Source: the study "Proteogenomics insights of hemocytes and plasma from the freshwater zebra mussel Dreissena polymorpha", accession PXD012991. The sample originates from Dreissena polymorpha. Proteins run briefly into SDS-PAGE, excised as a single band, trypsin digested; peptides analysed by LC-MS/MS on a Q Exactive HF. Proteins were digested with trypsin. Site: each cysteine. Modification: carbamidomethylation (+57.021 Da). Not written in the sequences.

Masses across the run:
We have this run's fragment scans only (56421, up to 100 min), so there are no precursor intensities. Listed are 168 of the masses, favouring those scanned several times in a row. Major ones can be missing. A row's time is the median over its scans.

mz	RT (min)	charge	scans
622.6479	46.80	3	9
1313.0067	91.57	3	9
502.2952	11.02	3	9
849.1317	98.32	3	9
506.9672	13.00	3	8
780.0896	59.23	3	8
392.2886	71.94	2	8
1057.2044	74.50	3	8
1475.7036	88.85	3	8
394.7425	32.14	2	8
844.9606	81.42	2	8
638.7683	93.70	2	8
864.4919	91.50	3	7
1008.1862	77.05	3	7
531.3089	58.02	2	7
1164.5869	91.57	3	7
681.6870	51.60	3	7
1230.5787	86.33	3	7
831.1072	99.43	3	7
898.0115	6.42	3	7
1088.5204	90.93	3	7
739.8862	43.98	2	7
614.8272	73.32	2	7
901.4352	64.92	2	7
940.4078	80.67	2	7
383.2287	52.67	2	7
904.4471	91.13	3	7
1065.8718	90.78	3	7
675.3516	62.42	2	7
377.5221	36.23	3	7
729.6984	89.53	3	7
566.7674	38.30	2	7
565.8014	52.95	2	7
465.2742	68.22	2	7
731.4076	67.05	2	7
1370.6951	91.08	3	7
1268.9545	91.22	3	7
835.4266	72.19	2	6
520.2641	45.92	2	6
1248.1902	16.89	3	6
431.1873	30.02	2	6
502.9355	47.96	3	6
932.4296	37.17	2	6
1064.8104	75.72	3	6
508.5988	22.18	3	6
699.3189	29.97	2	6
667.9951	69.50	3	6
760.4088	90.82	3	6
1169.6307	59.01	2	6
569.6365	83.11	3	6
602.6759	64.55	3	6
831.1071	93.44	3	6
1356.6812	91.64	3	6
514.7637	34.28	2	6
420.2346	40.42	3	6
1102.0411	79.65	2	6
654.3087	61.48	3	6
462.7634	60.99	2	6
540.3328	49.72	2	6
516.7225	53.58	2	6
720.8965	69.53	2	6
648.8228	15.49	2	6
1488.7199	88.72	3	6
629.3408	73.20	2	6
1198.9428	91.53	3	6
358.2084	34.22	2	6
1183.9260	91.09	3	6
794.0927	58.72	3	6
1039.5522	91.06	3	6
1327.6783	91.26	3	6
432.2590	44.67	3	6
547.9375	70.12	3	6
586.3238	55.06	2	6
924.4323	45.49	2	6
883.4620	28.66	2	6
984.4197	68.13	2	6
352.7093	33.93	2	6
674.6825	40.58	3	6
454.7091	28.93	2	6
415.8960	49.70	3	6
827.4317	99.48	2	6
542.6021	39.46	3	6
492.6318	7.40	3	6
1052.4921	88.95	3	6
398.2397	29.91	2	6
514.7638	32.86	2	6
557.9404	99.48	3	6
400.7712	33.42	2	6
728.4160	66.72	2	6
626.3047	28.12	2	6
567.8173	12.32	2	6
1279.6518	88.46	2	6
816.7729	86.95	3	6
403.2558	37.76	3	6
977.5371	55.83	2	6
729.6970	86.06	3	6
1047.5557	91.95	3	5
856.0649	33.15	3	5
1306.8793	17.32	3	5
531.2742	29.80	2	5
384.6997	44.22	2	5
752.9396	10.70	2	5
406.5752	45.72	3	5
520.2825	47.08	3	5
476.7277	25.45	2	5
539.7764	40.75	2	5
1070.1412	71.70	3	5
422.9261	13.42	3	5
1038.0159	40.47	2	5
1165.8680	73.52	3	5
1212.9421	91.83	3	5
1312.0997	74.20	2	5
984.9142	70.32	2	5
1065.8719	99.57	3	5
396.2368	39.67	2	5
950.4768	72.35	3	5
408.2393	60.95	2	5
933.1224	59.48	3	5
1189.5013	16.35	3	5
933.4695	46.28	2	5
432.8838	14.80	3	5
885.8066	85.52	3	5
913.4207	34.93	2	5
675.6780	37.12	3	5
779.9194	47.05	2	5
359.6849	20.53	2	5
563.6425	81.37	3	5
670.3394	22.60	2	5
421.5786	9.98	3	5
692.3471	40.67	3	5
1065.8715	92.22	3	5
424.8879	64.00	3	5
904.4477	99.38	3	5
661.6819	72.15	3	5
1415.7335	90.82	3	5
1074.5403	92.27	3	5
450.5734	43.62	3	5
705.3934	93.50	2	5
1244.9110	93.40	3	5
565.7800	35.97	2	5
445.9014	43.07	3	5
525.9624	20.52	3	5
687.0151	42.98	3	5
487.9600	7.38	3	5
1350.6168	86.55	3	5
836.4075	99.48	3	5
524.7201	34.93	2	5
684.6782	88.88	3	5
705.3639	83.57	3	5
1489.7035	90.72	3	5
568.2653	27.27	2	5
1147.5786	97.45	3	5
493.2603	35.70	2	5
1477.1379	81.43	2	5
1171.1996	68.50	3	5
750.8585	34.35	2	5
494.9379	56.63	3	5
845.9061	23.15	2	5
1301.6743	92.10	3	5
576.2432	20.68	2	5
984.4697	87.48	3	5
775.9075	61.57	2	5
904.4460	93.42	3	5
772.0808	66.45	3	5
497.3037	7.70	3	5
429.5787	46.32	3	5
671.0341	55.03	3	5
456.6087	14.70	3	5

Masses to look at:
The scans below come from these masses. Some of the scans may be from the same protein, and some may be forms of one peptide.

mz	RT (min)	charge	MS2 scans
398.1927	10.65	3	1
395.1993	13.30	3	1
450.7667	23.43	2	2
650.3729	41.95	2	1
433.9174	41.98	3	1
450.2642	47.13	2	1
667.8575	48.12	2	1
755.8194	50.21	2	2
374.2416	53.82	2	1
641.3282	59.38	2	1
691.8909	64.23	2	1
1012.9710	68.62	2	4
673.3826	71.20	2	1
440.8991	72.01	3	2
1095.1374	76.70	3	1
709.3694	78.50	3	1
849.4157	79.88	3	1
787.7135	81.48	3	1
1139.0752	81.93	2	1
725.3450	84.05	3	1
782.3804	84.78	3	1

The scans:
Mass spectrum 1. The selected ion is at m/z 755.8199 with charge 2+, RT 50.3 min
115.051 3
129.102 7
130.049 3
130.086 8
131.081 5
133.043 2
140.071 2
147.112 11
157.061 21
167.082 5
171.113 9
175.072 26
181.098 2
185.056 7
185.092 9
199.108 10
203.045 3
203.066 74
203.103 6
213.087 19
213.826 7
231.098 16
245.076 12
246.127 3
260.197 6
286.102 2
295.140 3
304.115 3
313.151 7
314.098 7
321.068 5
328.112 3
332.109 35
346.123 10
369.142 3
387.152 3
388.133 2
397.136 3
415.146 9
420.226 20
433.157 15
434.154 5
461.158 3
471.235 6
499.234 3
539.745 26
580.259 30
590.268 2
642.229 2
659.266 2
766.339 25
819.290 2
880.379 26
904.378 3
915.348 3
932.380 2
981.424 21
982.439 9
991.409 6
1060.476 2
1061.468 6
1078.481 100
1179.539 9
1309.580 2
Match: SDETPTNWCCLK (99%)
Source protein: Coactosin-like protein (DPMN_170267, A0A9D4DYX7)
Fragment ions:
129.102 y1-H2O+
130.086 y1-NH3+
133.043 immonium C(cam)
147.112 y1+
171.113 TP-CO internal
175.072 a2+
181.098 TP-H2O internal
185.056 b2-H2O+
199.108 TP internal
203.066 b2+
203.103 ET-CO internal
213.087 ET-H2O internal
231.098 ET internal
245.076 DE internal
260.197 y2+
295.140 PTN-H2O internal
304.115 a3+
313.151 PTN internal
314.098 b3-H2O+
321.068 CC internal
328.112 DET-H2O internal
332.109 b3+
346.123 DET internal
415.146 b4-H2O+
420.226 y3+
433.157 b4+
434.154 CCL internal
461.158 NWC internal
539.745 y8++
580.259 y4+
590.268 y9++
659.266 PTNWC internal
766.339 y5+
819.290 PTNWCC internal
880.379 y6+
981.424 y7+
1060.476 y8-H2O+
1078.481 y8+
1179.539 y9+

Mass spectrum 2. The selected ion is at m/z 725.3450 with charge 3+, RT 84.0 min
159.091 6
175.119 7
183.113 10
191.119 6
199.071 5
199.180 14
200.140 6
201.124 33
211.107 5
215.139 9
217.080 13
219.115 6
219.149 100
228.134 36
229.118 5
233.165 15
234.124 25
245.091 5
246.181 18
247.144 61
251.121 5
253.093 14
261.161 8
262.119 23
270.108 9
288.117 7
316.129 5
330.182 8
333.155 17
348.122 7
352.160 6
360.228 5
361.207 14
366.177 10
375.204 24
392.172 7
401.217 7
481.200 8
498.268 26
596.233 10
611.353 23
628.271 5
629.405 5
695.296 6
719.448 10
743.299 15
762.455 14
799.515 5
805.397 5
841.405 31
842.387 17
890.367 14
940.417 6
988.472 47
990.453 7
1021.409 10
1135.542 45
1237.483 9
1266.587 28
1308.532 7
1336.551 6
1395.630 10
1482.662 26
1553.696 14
Match: VFLNFASEMFFDDLHDVK (99%)
Source protein: Coactosin-like protein (DPMN_170267, A0A9D4DYX7)
Fragment ions:
191.119 FA-CO internal
199.071 SE-H2O internal
200.140 LN-CO internal
201.124 DL-CO internal
217.080 SE internal
219.115 FA internal
219.149 a2+
228.134 LN internal
229.118 DL internal
233.165 FL-CO internal
234.124 NF-CO internal
246.181 y2+
247.144 b2+
253.093 HD internal
261.161 FL internal
262.119 NF internal
270.108 ASE-H2O internal
288.117 ASE internal
333.155 NFA internal
348.122 SEM internal
352.160 HDV internal
360.228 b3+
361.207 y3+
366.177 DLH internal
375.204 FLN internal
498.268 y4+
611.353 y5+
841.405 y7+
988.472 y8+
1135.542 y9+
1266.587 y10+
1395.630 y11+
1482.662 y12+
1553.696 y13+

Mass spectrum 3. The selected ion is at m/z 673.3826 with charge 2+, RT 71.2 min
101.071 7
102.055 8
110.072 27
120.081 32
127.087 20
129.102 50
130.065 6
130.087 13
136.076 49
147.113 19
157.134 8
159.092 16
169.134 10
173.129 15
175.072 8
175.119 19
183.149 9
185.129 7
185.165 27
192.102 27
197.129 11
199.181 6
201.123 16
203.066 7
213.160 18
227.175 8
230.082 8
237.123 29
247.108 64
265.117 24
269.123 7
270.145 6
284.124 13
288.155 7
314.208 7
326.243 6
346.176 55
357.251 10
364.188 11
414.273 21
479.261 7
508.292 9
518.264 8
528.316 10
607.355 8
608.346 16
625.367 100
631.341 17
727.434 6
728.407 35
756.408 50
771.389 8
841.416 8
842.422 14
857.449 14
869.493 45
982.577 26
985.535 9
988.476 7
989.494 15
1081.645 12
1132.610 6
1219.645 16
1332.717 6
Match: YTVILMPNGPLK (99%)
Source protein: Uncharacterized protein (DPMN_031732, A0A9D4M0H8)
Fragment ions:
129.102 y1-H2O+
130.087 y1-NH3+
136.076 immonium Y
147.113 y1+
173.129 TV-CO internal
185.165 VI-CO internal
199.181 IL-CO internal
201.123 TV internal
213.160 VI internal
227.175 IL internal
237.123 a2+
247.108 b2-H2O+
265.117 b2+
269.123 PNG internal
314.208 TVI internal
326.243 VIL internal
346.176 b3-H2O+
357.251 y3+
364.188 b3+
414.273 y4+
479.261 PNGPL internal
528.316 y5+
608.346 y6-NH3+
625.367 y6+
756.408 y7+
869.493 y8+
982.577 y9+
1081.645 y10+

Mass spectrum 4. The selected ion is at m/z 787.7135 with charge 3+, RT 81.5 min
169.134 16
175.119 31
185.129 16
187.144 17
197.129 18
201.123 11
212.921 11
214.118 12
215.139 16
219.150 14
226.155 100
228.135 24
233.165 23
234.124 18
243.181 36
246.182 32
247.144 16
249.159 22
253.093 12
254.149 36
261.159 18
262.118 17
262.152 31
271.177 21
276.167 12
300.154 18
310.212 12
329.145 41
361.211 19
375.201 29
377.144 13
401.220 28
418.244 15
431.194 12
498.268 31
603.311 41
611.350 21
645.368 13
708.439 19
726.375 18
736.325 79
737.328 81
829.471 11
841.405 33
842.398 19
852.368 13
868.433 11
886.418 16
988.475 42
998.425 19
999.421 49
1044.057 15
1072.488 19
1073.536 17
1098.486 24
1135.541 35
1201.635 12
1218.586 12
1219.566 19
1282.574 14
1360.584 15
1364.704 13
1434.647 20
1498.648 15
Compared with scan 2, this peptide measures about 187.11 Da heavier. The peaks in common include scan 2's y2+, y3+, y4+, y5+, y7+, y8+ and y9+.
Match: K[Carbamyl]VFLNFASEM[Oxidation]FFDDLHDVK (70%); else [Carbamyl]-KVFLNFASEM[Oxidation]FFDDLHDVK (20%)
Localization is not certain.
Source protein: Coactosin-like protein (DPMN_170267, A0A9D4DYX7)
Fragment ions, taking the likeliest candidate:
243.181 a2+
246.182 y2+
254.149 b2-NH3+
271.177 b2+
361.211 y3+
375.201 FLN internal
401.220 b3-NH3+
418.244 b3+
498.268 y4+
611.350 y5+
645.368 b5+
726.375 y6+
841.405 y7+
988.475 y8+
1135.541 y9+
1282.574 y10+
1434.647 y12-CH4SO+
1498.648 y12+

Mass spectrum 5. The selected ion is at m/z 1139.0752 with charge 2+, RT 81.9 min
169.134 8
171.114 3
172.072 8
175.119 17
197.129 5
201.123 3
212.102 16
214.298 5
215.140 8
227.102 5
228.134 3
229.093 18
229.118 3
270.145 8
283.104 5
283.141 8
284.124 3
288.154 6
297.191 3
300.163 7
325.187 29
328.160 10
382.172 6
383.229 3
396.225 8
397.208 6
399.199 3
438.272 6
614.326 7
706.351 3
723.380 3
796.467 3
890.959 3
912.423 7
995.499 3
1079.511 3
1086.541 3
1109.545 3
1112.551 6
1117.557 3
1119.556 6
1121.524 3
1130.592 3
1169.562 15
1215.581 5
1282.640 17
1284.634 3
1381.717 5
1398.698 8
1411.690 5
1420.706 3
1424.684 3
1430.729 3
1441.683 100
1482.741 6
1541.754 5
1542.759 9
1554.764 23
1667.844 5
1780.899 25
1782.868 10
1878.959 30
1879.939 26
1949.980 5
Match: NGGVAPNIIPEETELEYYLR (99%)
Source protein: Peptidase M20 domain-containing protein 2 (DPMN_051148, A0A9D4CHD2)
Fragment ions:
171.114 VA internal
172.072 b2+
175.119 y1+
212.102 PN internal
227.102 PE internal
228.134 NI internal
229.093 b3+
283.141 APN internal
300.163 a4+
325.187 PNI internal
328.160 b4+
382.172 b5-NH3+
396.225 APNI internal
399.199 b5+
438.272 PNII internal
614.326 y4+
706.351 b8-NH3+
723.380 b8+
1086.541 y8+
1215.581 y9+
1441.683 y11+
1554.764 y12+
1667.844 y13+
1878.959 y15+
1949.980 y16+

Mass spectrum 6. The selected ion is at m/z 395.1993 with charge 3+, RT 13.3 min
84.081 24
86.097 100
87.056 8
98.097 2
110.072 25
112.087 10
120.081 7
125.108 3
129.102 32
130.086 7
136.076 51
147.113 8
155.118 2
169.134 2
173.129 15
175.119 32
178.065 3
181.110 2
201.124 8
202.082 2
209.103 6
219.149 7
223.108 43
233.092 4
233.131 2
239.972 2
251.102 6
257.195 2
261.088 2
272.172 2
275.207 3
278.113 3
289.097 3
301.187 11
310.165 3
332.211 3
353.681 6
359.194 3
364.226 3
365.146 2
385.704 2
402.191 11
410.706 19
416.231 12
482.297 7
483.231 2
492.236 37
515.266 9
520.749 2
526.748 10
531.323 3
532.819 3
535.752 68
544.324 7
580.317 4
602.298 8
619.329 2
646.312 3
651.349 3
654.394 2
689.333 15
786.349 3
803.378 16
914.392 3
Match: LSYNSSSNRR (99%)
Source protein: Large ribosomal subunit protein eL34 (DPMN_035855, A0A9D4MCL9)
Fragment ions:
86.097 immonium L/I
87.056 immonium N
112.087 immonium R-NH3
136.076 immonium Y
173.129 a2+
175.119 y1+
201.124 b2+
202.082 NS internal
223.108 SY-CO internal
233.092 SY-H2O internal
251.102 SY internal
278.113 YN internal
310.165 y5++
353.681 y6++
365.146 SYN internal
402.191 y7-NH3++
410.706 y7++
483.231 y8-H2O++
492.236 y8++
515.266 y4-NH3+
526.748 y9-H2O++
535.752 y9++
602.298 y5-NH3+
619.329 y5+
689.333 y6-NH3+
803.378 y7-NH3+

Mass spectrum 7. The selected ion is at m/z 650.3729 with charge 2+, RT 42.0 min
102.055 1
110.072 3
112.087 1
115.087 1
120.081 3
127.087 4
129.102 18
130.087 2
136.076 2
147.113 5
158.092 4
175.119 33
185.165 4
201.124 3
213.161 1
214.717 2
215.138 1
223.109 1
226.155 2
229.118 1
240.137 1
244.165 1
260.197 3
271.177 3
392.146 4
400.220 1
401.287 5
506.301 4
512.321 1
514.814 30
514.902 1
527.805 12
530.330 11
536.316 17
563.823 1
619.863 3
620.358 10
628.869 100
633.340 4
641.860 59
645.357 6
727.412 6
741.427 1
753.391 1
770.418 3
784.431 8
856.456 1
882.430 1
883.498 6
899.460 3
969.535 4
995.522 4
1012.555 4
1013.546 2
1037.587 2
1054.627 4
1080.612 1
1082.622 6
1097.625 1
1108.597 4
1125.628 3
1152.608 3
Match: LDK[Carbamyl]VRDELIR (85%)
Source protein: Coactosin-like protein (DPMN_170267, A0A9D4DYX7)
Fragment ions:
102.055 immonium E
112.087 immonium R-NH3
158.092 y1-NH3+
175.119 y1+
201.124 a2+
229.118 b2+
271.177 y2-NH3+
400.220 b3+
401.287 y3+
512.321 y4-H2O+
527.805 y8-NH3++
530.330 y4+
536.316 y8++
641.860 prec-NH3++
645.357 y5+
753.391 b6-NH3+
770.418 b6+
784.431 y6-NH3+
882.430 b7-NH3+
883.498 y7-NH3+
899.460 b7+
995.522 b8-NH3+
1097.625 a9+
1108.597 b9-NH3+
1125.628 b9+

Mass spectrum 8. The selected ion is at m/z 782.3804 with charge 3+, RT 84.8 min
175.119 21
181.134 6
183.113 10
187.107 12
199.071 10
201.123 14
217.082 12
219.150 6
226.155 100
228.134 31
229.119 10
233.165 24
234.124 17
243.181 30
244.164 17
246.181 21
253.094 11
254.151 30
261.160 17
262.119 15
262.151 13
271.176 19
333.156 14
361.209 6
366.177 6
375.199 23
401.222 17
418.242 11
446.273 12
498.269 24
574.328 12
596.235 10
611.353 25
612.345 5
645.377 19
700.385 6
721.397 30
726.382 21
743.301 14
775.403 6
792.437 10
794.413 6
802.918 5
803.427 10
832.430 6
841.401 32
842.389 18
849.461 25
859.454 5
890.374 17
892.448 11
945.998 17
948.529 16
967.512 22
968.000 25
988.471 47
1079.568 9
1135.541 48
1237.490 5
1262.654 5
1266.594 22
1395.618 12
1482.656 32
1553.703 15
Relative to scan 2, the neutral mass is about 171.11 Da heavier. Shared peaks include scan 2's y5+, y7+, y8+, y9+, y10+, y11+, y12+ and y13+. Moved by the same mass: scan 2's b2+ to 418.242 (b3+ here).
Match: [Carbamyl]-KVFLNFASEMFFDDLHDVK (55%); else K[Carbamyl]VFLNFASEMFFDDLHDVK (35%)
Localization is not certain.
Source protein: Coactosin-like protein (DPMN_170267, A0A9D4DYX7)
Fragment ions, taking the likeliest candidate:
199.071 SE-H2O internal
201.123 DL-CO internal
217.082 SE internal
228.134 LN internal
229.119 DL internal
233.165 FL-CO internal
234.124 NF-CO internal
243.181 a2+
246.181 y2+
253.094 HD internal
254.151 b2-NH3+
261.160 FL internal
262.119 NF internal
271.176 b2+
333.156 NFA internal
361.209 y3+
366.177 DLH internal
401.222 b3-NH3+
418.242 b3+
498.269 y4+
611.353 y5+
645.377 b5+
726.382 y6+
775.403 b6-NH3+
792.437 b6+
841.401 y7+
988.471 y8+
1079.568 b9+
1135.541 y9+
1266.594 y10+
1395.618 y11+
1482.656 y12+
1553.703 y13+

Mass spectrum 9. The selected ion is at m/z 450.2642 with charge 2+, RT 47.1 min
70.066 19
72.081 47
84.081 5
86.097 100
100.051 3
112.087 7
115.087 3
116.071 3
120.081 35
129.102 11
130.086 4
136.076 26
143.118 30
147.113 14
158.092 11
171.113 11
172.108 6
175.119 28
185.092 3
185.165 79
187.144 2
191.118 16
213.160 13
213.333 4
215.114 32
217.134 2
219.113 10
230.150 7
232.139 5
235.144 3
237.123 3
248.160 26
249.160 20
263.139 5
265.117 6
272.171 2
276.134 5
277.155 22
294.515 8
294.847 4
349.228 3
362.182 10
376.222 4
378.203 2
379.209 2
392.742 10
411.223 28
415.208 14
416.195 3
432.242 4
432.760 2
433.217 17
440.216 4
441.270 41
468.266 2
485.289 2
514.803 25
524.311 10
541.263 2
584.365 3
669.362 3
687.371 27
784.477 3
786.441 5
Match: LVYLYTK (99%)
Source protein: Large ribosomal subunit protein eL34 (DPMN_035855, A0A9D4MCL9)
Fragment ions:
72.081 immonium V
84.081 immonium K-NH3
86.097 immonium L/I
129.102 y1-H2O+
130.086 y1-NH3+
136.076 immonium Y
147.113 y1+
185.165 a2+
213.160 b2+
230.150 y2-H2O+
235.144 VY-CO internal
237.123 YT-CO internal
248.160 y2+
249.160 YL-CO internal
263.139 VY internal
265.117 YT internal
277.155 YL internal
376.222 b3+
378.203 LYT internal
411.223 y3+
440.216 YLY internal
524.311 y4+
541.263 YLYT internal
669.362 y5-H2O+
687.371 y5+
786.441 y6+

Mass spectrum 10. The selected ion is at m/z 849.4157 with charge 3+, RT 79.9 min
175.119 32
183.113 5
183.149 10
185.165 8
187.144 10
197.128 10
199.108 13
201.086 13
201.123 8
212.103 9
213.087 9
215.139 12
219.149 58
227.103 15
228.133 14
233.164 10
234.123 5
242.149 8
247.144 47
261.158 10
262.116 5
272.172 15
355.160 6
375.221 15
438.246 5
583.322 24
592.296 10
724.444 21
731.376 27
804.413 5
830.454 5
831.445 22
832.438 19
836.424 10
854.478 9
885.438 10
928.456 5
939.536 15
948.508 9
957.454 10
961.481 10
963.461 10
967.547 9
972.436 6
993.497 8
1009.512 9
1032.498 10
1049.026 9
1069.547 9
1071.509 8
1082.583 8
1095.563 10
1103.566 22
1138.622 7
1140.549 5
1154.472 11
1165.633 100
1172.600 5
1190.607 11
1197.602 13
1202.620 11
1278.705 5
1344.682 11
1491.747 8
Match: VFLNFASEM[Oxidation]FFDDLHDVKLDK (90%)
Source protein: Coactosin-like protein (DPMN_170267, A0A9D4DYX7)
Fragment ions:
219.149 a2+
247.144 b2+
375.221 y3+
854.478 y7+
963.461 y16++
967.547 y8+
1082.583 y9+
1197.602 y10+
1344.682 y11+
1491.747 y12+

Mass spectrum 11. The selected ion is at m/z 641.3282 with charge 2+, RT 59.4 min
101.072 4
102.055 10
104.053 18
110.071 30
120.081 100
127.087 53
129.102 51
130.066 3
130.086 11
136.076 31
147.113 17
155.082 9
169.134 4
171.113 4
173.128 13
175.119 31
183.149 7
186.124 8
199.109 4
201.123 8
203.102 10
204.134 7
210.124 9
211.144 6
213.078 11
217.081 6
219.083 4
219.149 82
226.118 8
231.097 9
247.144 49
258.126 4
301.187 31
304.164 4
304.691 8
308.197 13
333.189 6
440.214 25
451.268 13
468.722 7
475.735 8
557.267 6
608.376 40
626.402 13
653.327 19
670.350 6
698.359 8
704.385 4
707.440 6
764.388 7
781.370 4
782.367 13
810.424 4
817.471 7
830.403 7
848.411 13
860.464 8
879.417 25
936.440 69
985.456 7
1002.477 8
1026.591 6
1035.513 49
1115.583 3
Match: FVVGPESDLYR (99%)
Source protein: Fibrinogen C-terminal domain-containing protein (DPMN_084409, A0A9D3YBR1)
Fragment ions:
102.055 immonium E
120.081 immonium F
127.087 GP-CO internal
136.076 immonium Y
155.082 GP internal
175.119 y1+
217.081 ES internal
219.149 a2+
247.144 b2+
440.214 y7++
451.268 y3+
468.722 y8++
653.327 y5+
698.359 b7-H2O+
782.367 y6+
879.417 y7+
936.440 y8+
1035.513 y9+

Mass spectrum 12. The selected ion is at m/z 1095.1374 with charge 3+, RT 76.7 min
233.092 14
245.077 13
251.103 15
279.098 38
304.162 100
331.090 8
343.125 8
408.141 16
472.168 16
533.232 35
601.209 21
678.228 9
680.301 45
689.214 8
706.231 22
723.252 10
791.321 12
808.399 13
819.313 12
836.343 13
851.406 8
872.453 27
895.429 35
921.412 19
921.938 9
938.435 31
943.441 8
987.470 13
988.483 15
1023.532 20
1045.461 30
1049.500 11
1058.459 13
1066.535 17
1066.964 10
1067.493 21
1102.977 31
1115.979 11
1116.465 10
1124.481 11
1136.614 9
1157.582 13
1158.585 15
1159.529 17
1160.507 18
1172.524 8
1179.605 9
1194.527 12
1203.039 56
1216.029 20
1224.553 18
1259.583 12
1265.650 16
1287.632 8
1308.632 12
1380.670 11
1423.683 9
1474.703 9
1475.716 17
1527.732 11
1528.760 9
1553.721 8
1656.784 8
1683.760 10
Match: none found

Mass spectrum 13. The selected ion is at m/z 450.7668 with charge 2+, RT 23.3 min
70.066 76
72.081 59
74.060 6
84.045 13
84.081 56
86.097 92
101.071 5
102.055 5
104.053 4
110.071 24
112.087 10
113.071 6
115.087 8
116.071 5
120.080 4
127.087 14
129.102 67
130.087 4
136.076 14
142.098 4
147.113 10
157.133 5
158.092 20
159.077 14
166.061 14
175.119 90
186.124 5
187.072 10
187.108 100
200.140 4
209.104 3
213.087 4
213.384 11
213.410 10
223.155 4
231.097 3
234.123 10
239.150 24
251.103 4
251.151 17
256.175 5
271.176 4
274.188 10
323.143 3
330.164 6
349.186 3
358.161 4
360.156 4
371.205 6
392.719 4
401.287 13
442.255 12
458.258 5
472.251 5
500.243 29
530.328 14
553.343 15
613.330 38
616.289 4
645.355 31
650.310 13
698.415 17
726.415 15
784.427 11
Compared with scan 7, the neutral mass is about 399.21 Da lighter. The peaks in common include scan 7's y1+, y3+, y4+ and y5+. Shifted by that mass: that scan's b6+ to 371.205 (b3+ here), b7+ to 500.243 (b4+ here), b9+ to 726.415 (b6+ here).
Match: VRDELIR (98%)
Source protein: Coactosin-like protein (DPMN_170267, A0A9D4DYX7)
Fragment ions:
72.081 immonium V
84.045 immonium E-H2O
86.097 immonium L/I
102.055 immonium E
112.087 immonium R-NH3
158.092 y1-NH3+
175.119 y1+
239.150 b2-NH3+
256.175 b2+
271.176 y2-NH3+
358.161 DEL internal
371.205 b3+
392.719 y6-NH3++
401.287 y3+
442.255 prec-NH3++
472.251 a4+
500.243 b4+
530.328 y4+
613.330 b5+
645.355 y5+
698.415 a6+
726.415 b6+
784.427 y6-NH3+

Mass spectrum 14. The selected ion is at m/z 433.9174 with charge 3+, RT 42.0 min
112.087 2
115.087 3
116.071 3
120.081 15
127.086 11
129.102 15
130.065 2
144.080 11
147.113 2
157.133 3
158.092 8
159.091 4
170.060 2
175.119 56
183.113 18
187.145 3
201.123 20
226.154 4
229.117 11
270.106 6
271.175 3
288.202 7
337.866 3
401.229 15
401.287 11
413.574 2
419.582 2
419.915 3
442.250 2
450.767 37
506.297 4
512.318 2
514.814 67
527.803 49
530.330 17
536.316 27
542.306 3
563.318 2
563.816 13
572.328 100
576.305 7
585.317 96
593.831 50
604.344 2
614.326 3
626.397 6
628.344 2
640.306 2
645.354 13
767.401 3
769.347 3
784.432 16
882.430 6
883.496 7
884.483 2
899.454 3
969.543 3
Same neutral mass as scan 7, at another charge and at about the same time. Shared peaks include that scan's b2+, b7+, y1+, y3+, y4+, y5+ and y8++.
Match: LDK[Carbamyl]VRDELIR (90%)
Source protein: Coactosin-like protein (DPMN_170267, A0A9D4DYX7)
Fragment ions:
112.087 immonium R-NH3
158.092 y1-NH3+
175.119 y1+
201.123 a2+
229.117 b2+
271.175 y2-NH3+
288.202 y2+
401.229 y6++
401.287 y3+
442.250 y7-NH3++
450.767 y7++
512.318 y4-H2O+
527.803 y8-NH3++
530.330 y4+
536.316 y8++
542.306 DK[Carbamyl]VR internal
563.318 b9++
585.317 y9-NH3++
593.831 y9++
645.354 y5+
784.432 y6-NH3+
882.430 b7-NH3+
883.496 y7-NH3+
899.454 b7+

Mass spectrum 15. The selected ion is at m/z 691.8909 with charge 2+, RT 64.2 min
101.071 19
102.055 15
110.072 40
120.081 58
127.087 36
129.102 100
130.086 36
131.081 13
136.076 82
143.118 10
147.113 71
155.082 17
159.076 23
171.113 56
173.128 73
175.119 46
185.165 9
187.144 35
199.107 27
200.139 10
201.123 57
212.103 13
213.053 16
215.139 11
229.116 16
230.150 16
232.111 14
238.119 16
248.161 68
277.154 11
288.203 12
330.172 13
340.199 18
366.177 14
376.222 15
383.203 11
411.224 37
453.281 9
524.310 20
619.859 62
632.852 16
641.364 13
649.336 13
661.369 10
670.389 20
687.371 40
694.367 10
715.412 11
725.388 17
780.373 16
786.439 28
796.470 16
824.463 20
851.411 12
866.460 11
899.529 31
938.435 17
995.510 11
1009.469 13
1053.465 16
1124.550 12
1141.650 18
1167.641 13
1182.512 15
Against scan 9, the neutral mass is about 483.25 Da heavier. Recurring here: that scan's y1+, y2+, y3+, y4+, y5+ and y6+.
Match: TPGGK[Carbamyl]LVYLYTK (85%)
Source protein: Large ribosomal subunit protein eL34 (DPMN_035855, A0A9D4MCL9)
Fragment ions:
129.102 y1-H2O+
130.086 y1-NH3+
136.076 immonium Y
147.113 y1+
171.113 a2+
199.107 b2+
212.103 PGG internal
230.150 y2-H2O+
238.119 b3-H2O+
248.161 y2+
376.222 LVY internal
383.203 PGGK[Carbamyl] internal
411.224 y3+
524.310 y4+
632.852 y11-NH3++
641.364 y11++
687.371 y5+
786.439 y6+
899.529 y7+
1167.641 y10-NH3+

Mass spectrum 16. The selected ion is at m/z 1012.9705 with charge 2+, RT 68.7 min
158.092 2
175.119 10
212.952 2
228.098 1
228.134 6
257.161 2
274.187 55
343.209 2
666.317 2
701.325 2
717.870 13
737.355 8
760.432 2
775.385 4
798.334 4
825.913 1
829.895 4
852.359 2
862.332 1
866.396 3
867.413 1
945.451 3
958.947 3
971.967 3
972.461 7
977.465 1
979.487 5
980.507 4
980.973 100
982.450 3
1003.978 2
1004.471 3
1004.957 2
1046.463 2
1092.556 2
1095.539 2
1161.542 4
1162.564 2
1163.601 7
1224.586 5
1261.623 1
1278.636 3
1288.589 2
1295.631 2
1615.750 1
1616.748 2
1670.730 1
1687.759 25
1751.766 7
Match: [Acetyl]-ANM[Oxidation]TDRDAIIEAYNDVR (99%)
Source protein: Coactosin-like protein (DPMN_170267, A0A9D4DYX7)
Fragment ions:
158.092 y1-NH3+
175.119 y1+
228.098 b2+
257.161 y2-NH3+
274.187 y2+
666.317 y5+
717.870 y12++
737.355 y6+
775.385 y13++
798.334 b7-CH4SO+
825.913 y14++
862.332 b7+
866.396 y7+
979.487 y8+
980.973 prec-CH4SO++
1003.978 prec-H2O++
1004.471 prec-NH3++
1046.463 b9+
1092.556 y9+
1095.539 b10-CH4SO+
1163.601 y10+
1224.586 b11-CH4SO+
1261.623 y11-NH3+
1278.636 y11+
1288.589 b11+
1687.759 b15-CH4SO+
1751.766 b15+

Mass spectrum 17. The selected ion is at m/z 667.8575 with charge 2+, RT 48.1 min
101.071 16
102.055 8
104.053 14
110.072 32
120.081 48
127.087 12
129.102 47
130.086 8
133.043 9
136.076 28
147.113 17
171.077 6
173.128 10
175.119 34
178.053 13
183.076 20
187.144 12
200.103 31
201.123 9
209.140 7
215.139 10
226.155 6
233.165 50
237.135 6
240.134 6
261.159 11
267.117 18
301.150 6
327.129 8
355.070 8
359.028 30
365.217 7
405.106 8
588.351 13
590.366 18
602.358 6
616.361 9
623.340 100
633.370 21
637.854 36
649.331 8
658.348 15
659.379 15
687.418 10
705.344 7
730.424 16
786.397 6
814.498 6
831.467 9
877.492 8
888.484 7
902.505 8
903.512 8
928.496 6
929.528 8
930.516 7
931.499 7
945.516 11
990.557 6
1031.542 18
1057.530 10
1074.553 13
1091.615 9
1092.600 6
Match: FIENTAAEK[Carbamyl]LR (90%)
Source protein: N-acyl-aliphatic-L-amino acid amidohydrolase (DPMN_118099, A0A9D4GJG0)
Fragment ions:
102.055 immonium E
120.081 immonium F
175.119 y1+
233.165 a2+
261.159 b2+
588.351 y4+
659.379 y5+
730.424 y6+
831.467 y7+
928.496 y8-NH3+
945.516 y8+
1057.530 y9-NH3+
1074.553 y9+

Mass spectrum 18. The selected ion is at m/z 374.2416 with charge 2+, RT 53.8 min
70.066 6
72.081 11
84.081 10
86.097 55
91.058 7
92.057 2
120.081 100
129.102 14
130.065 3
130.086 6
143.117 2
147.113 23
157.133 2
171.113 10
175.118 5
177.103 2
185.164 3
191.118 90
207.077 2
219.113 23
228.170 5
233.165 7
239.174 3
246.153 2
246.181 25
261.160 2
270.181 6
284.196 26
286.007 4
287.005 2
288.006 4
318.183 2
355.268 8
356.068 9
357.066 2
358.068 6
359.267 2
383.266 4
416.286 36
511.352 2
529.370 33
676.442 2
Match: AFIGLVK (99%)
Source protein: C2H2-type domain-containing protein (DPMN_117238, A0A9D4KQ92)
Fragment ions:
72.081 immonium V
84.081 immonium K-NH3
86.097 immonium L/I
120.081 immonium F
129.102 y1-H2O+
130.086 y1-NH3+
143.117 IG-CO internal
147.113 y1+
171.113 IG internal
191.118 a2+
219.113 b2+
228.170 y2-H2O+
233.165 FI-CO internal
246.181 y2+
261.160 FI internal
270.181 GLV internal
284.196 IGL internal
318.183 FIG internal
359.267 y3+
383.266 IGLV internal
416.286 y4+
529.370 y5+
676.442 y6+

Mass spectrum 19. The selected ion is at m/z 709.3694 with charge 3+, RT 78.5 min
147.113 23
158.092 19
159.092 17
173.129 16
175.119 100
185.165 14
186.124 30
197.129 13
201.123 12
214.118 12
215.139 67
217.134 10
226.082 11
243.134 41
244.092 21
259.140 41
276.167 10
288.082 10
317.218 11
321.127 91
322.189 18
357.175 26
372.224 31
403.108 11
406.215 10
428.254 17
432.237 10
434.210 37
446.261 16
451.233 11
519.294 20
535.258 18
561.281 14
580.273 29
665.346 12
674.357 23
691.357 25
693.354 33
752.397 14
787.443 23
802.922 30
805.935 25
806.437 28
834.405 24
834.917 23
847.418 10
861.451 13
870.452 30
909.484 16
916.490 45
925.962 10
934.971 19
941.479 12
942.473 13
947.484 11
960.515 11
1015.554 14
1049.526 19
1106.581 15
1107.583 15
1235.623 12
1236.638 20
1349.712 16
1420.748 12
Match: none found

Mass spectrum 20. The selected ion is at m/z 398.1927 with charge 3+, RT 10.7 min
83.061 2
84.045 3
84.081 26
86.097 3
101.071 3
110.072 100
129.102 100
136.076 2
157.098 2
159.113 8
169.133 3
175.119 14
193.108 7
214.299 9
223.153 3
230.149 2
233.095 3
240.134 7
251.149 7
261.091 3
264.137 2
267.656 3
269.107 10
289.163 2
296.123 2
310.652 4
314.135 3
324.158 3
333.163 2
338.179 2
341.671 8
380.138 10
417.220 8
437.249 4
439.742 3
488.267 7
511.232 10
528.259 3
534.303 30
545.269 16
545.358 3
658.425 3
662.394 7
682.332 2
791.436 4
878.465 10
Match: HMELHQQNR (99%)
Source protein: C2H2-type domain-containing protein (DPMN_117238, A0A9D4KQ92)
Fragment ions:
84.045 immonium E-H2O
86.097 immonium L/I
101.071 immonium Q
110.072 immonium H
175.119 y1+
223.153 LH-CO internal
233.095 ME-CO internal
251.149 LH internal
261.091 ME internal
269.107 b2+
289.163 y2+
333.163 y5-NH3++
341.671 y5++
380.138 b3-H2O+
417.220 y3+
511.232 b4+
528.259 y8++
545.269 y4+
682.332 y5+
Probably mixed in: SKPSEKPVYR, 3+, precursor 397.56. Ions: y2+ 338.179, y3+ 437.249, y4+ 534.303, y5+ 662.394, y6+ 791.436, y7+ 878.465

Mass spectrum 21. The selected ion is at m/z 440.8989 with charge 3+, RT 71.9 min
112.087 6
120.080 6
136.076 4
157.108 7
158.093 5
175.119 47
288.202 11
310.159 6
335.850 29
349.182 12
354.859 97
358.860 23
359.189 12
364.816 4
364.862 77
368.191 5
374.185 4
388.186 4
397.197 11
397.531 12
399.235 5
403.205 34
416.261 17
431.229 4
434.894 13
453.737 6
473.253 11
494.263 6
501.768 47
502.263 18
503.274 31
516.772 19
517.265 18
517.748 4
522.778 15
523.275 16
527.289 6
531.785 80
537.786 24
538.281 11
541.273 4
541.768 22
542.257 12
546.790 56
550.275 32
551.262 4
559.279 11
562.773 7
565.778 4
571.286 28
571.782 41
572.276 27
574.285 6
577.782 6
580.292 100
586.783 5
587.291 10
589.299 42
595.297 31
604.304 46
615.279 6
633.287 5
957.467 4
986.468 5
Match: unassigned

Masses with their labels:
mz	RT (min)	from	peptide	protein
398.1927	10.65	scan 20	HMELHQQNR	C2H2-type domain-containing protein (A0A9D4KQ92)
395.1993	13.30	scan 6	LSYNSSSNRR	Large ribosomal subunit protein eL34 (A0A9D4MCL9)
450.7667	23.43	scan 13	VRDELIR	Coactosin-like protein (A0A9D4DYX7)
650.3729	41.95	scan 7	LDK[Carbamyl]VRDELIR	Coactosin-like protein (A0A9D4DYX7)
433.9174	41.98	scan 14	LDK[Carbamyl]VRDELIR	Coactosin-like protein (A0A9D4DYX7)
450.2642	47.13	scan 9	LVYLYTK	Large ribosomal subunit protein eL34 (A0A9D4MCL9)
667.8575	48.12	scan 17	FIENTAAEK[Carbamyl]LR	N-acyl-aliphatic-L-amino acid amidohydrolase (A0A9D4GJG0)
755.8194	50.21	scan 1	SDETPTNWCCLK	Coactosin-like protein (A0A9D4DYX7)
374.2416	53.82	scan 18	AFIGLVK	C2H2-type domain-containing protein (A0A9D4KQ92)
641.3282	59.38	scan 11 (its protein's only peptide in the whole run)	FVVGPESDLYR	Fibrinogen C-terminal domain-containing protein (A0A9D3YBR1) (rests on one peptide)
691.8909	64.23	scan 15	TPGGK[Carbamyl]LVYLYTK	Large ribosomal subunit protein eL34 (A0A9D4MCL9)
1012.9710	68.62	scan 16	[Acetyl]-ANM[Oxidation]TDRDAIIEAYNDVR	Coactosin-like protein (A0A9D4DYX7)
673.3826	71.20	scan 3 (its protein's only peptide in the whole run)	YTVILMPNGPLK	Uncharacterized protein (A0A9D4M0H8) (rests on one peptide)
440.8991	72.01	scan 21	no label	-
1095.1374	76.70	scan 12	no label	-
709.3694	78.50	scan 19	no label	-
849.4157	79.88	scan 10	VFLNFASEM[Oxidation]FFDDLHDVKLDK	Coactosin-like protein (A0A9D4DYX7)
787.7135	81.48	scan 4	K[Carbamyl]VFLNFASEM[Oxidation]FFDDLHDVK (site uncertain)	Coactosin-like protein (A0A9D4DYX7)
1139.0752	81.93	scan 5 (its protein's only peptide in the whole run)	NGGVAPNIIPEETELEYYLR	Peptidase M20 domain-containing protein 2 (A0A9D4CHD2) (rests on one peptide)
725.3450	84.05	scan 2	VFLNFASEMFFDDLHDVK	Coactosin-like protein (A0A9D4DYX7)
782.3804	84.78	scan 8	[Carbamyl]-KVFLNFASEMFFDDLHDVK (site uncertain)	Coactosin-like protein (A0A9D4DYX7)

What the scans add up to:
- Scans 1, 2, 4, 7, 8, 10, 13, 14 and 16: 7 peptides of Coactosin-like protein (DPMN_170267, A0A9D4DYX7). These scans cover residues 2-30 and 104-132 of its 143 residues.
- Scans 6, 9 and 15: 3 peptides of Large ribosomal subunit protein eL34 (DPMN_035855, A0A9D4MCL9). These scans cover residues 11-20 and 25-36 of its 88 residues.
- Scans 18 and 20: 2 peptides of C2H2-type domain-containing protein (DPMN_117238, A0A9D4KQ92). These scans cover residues 475-481 and 534-542 of its 837 residues.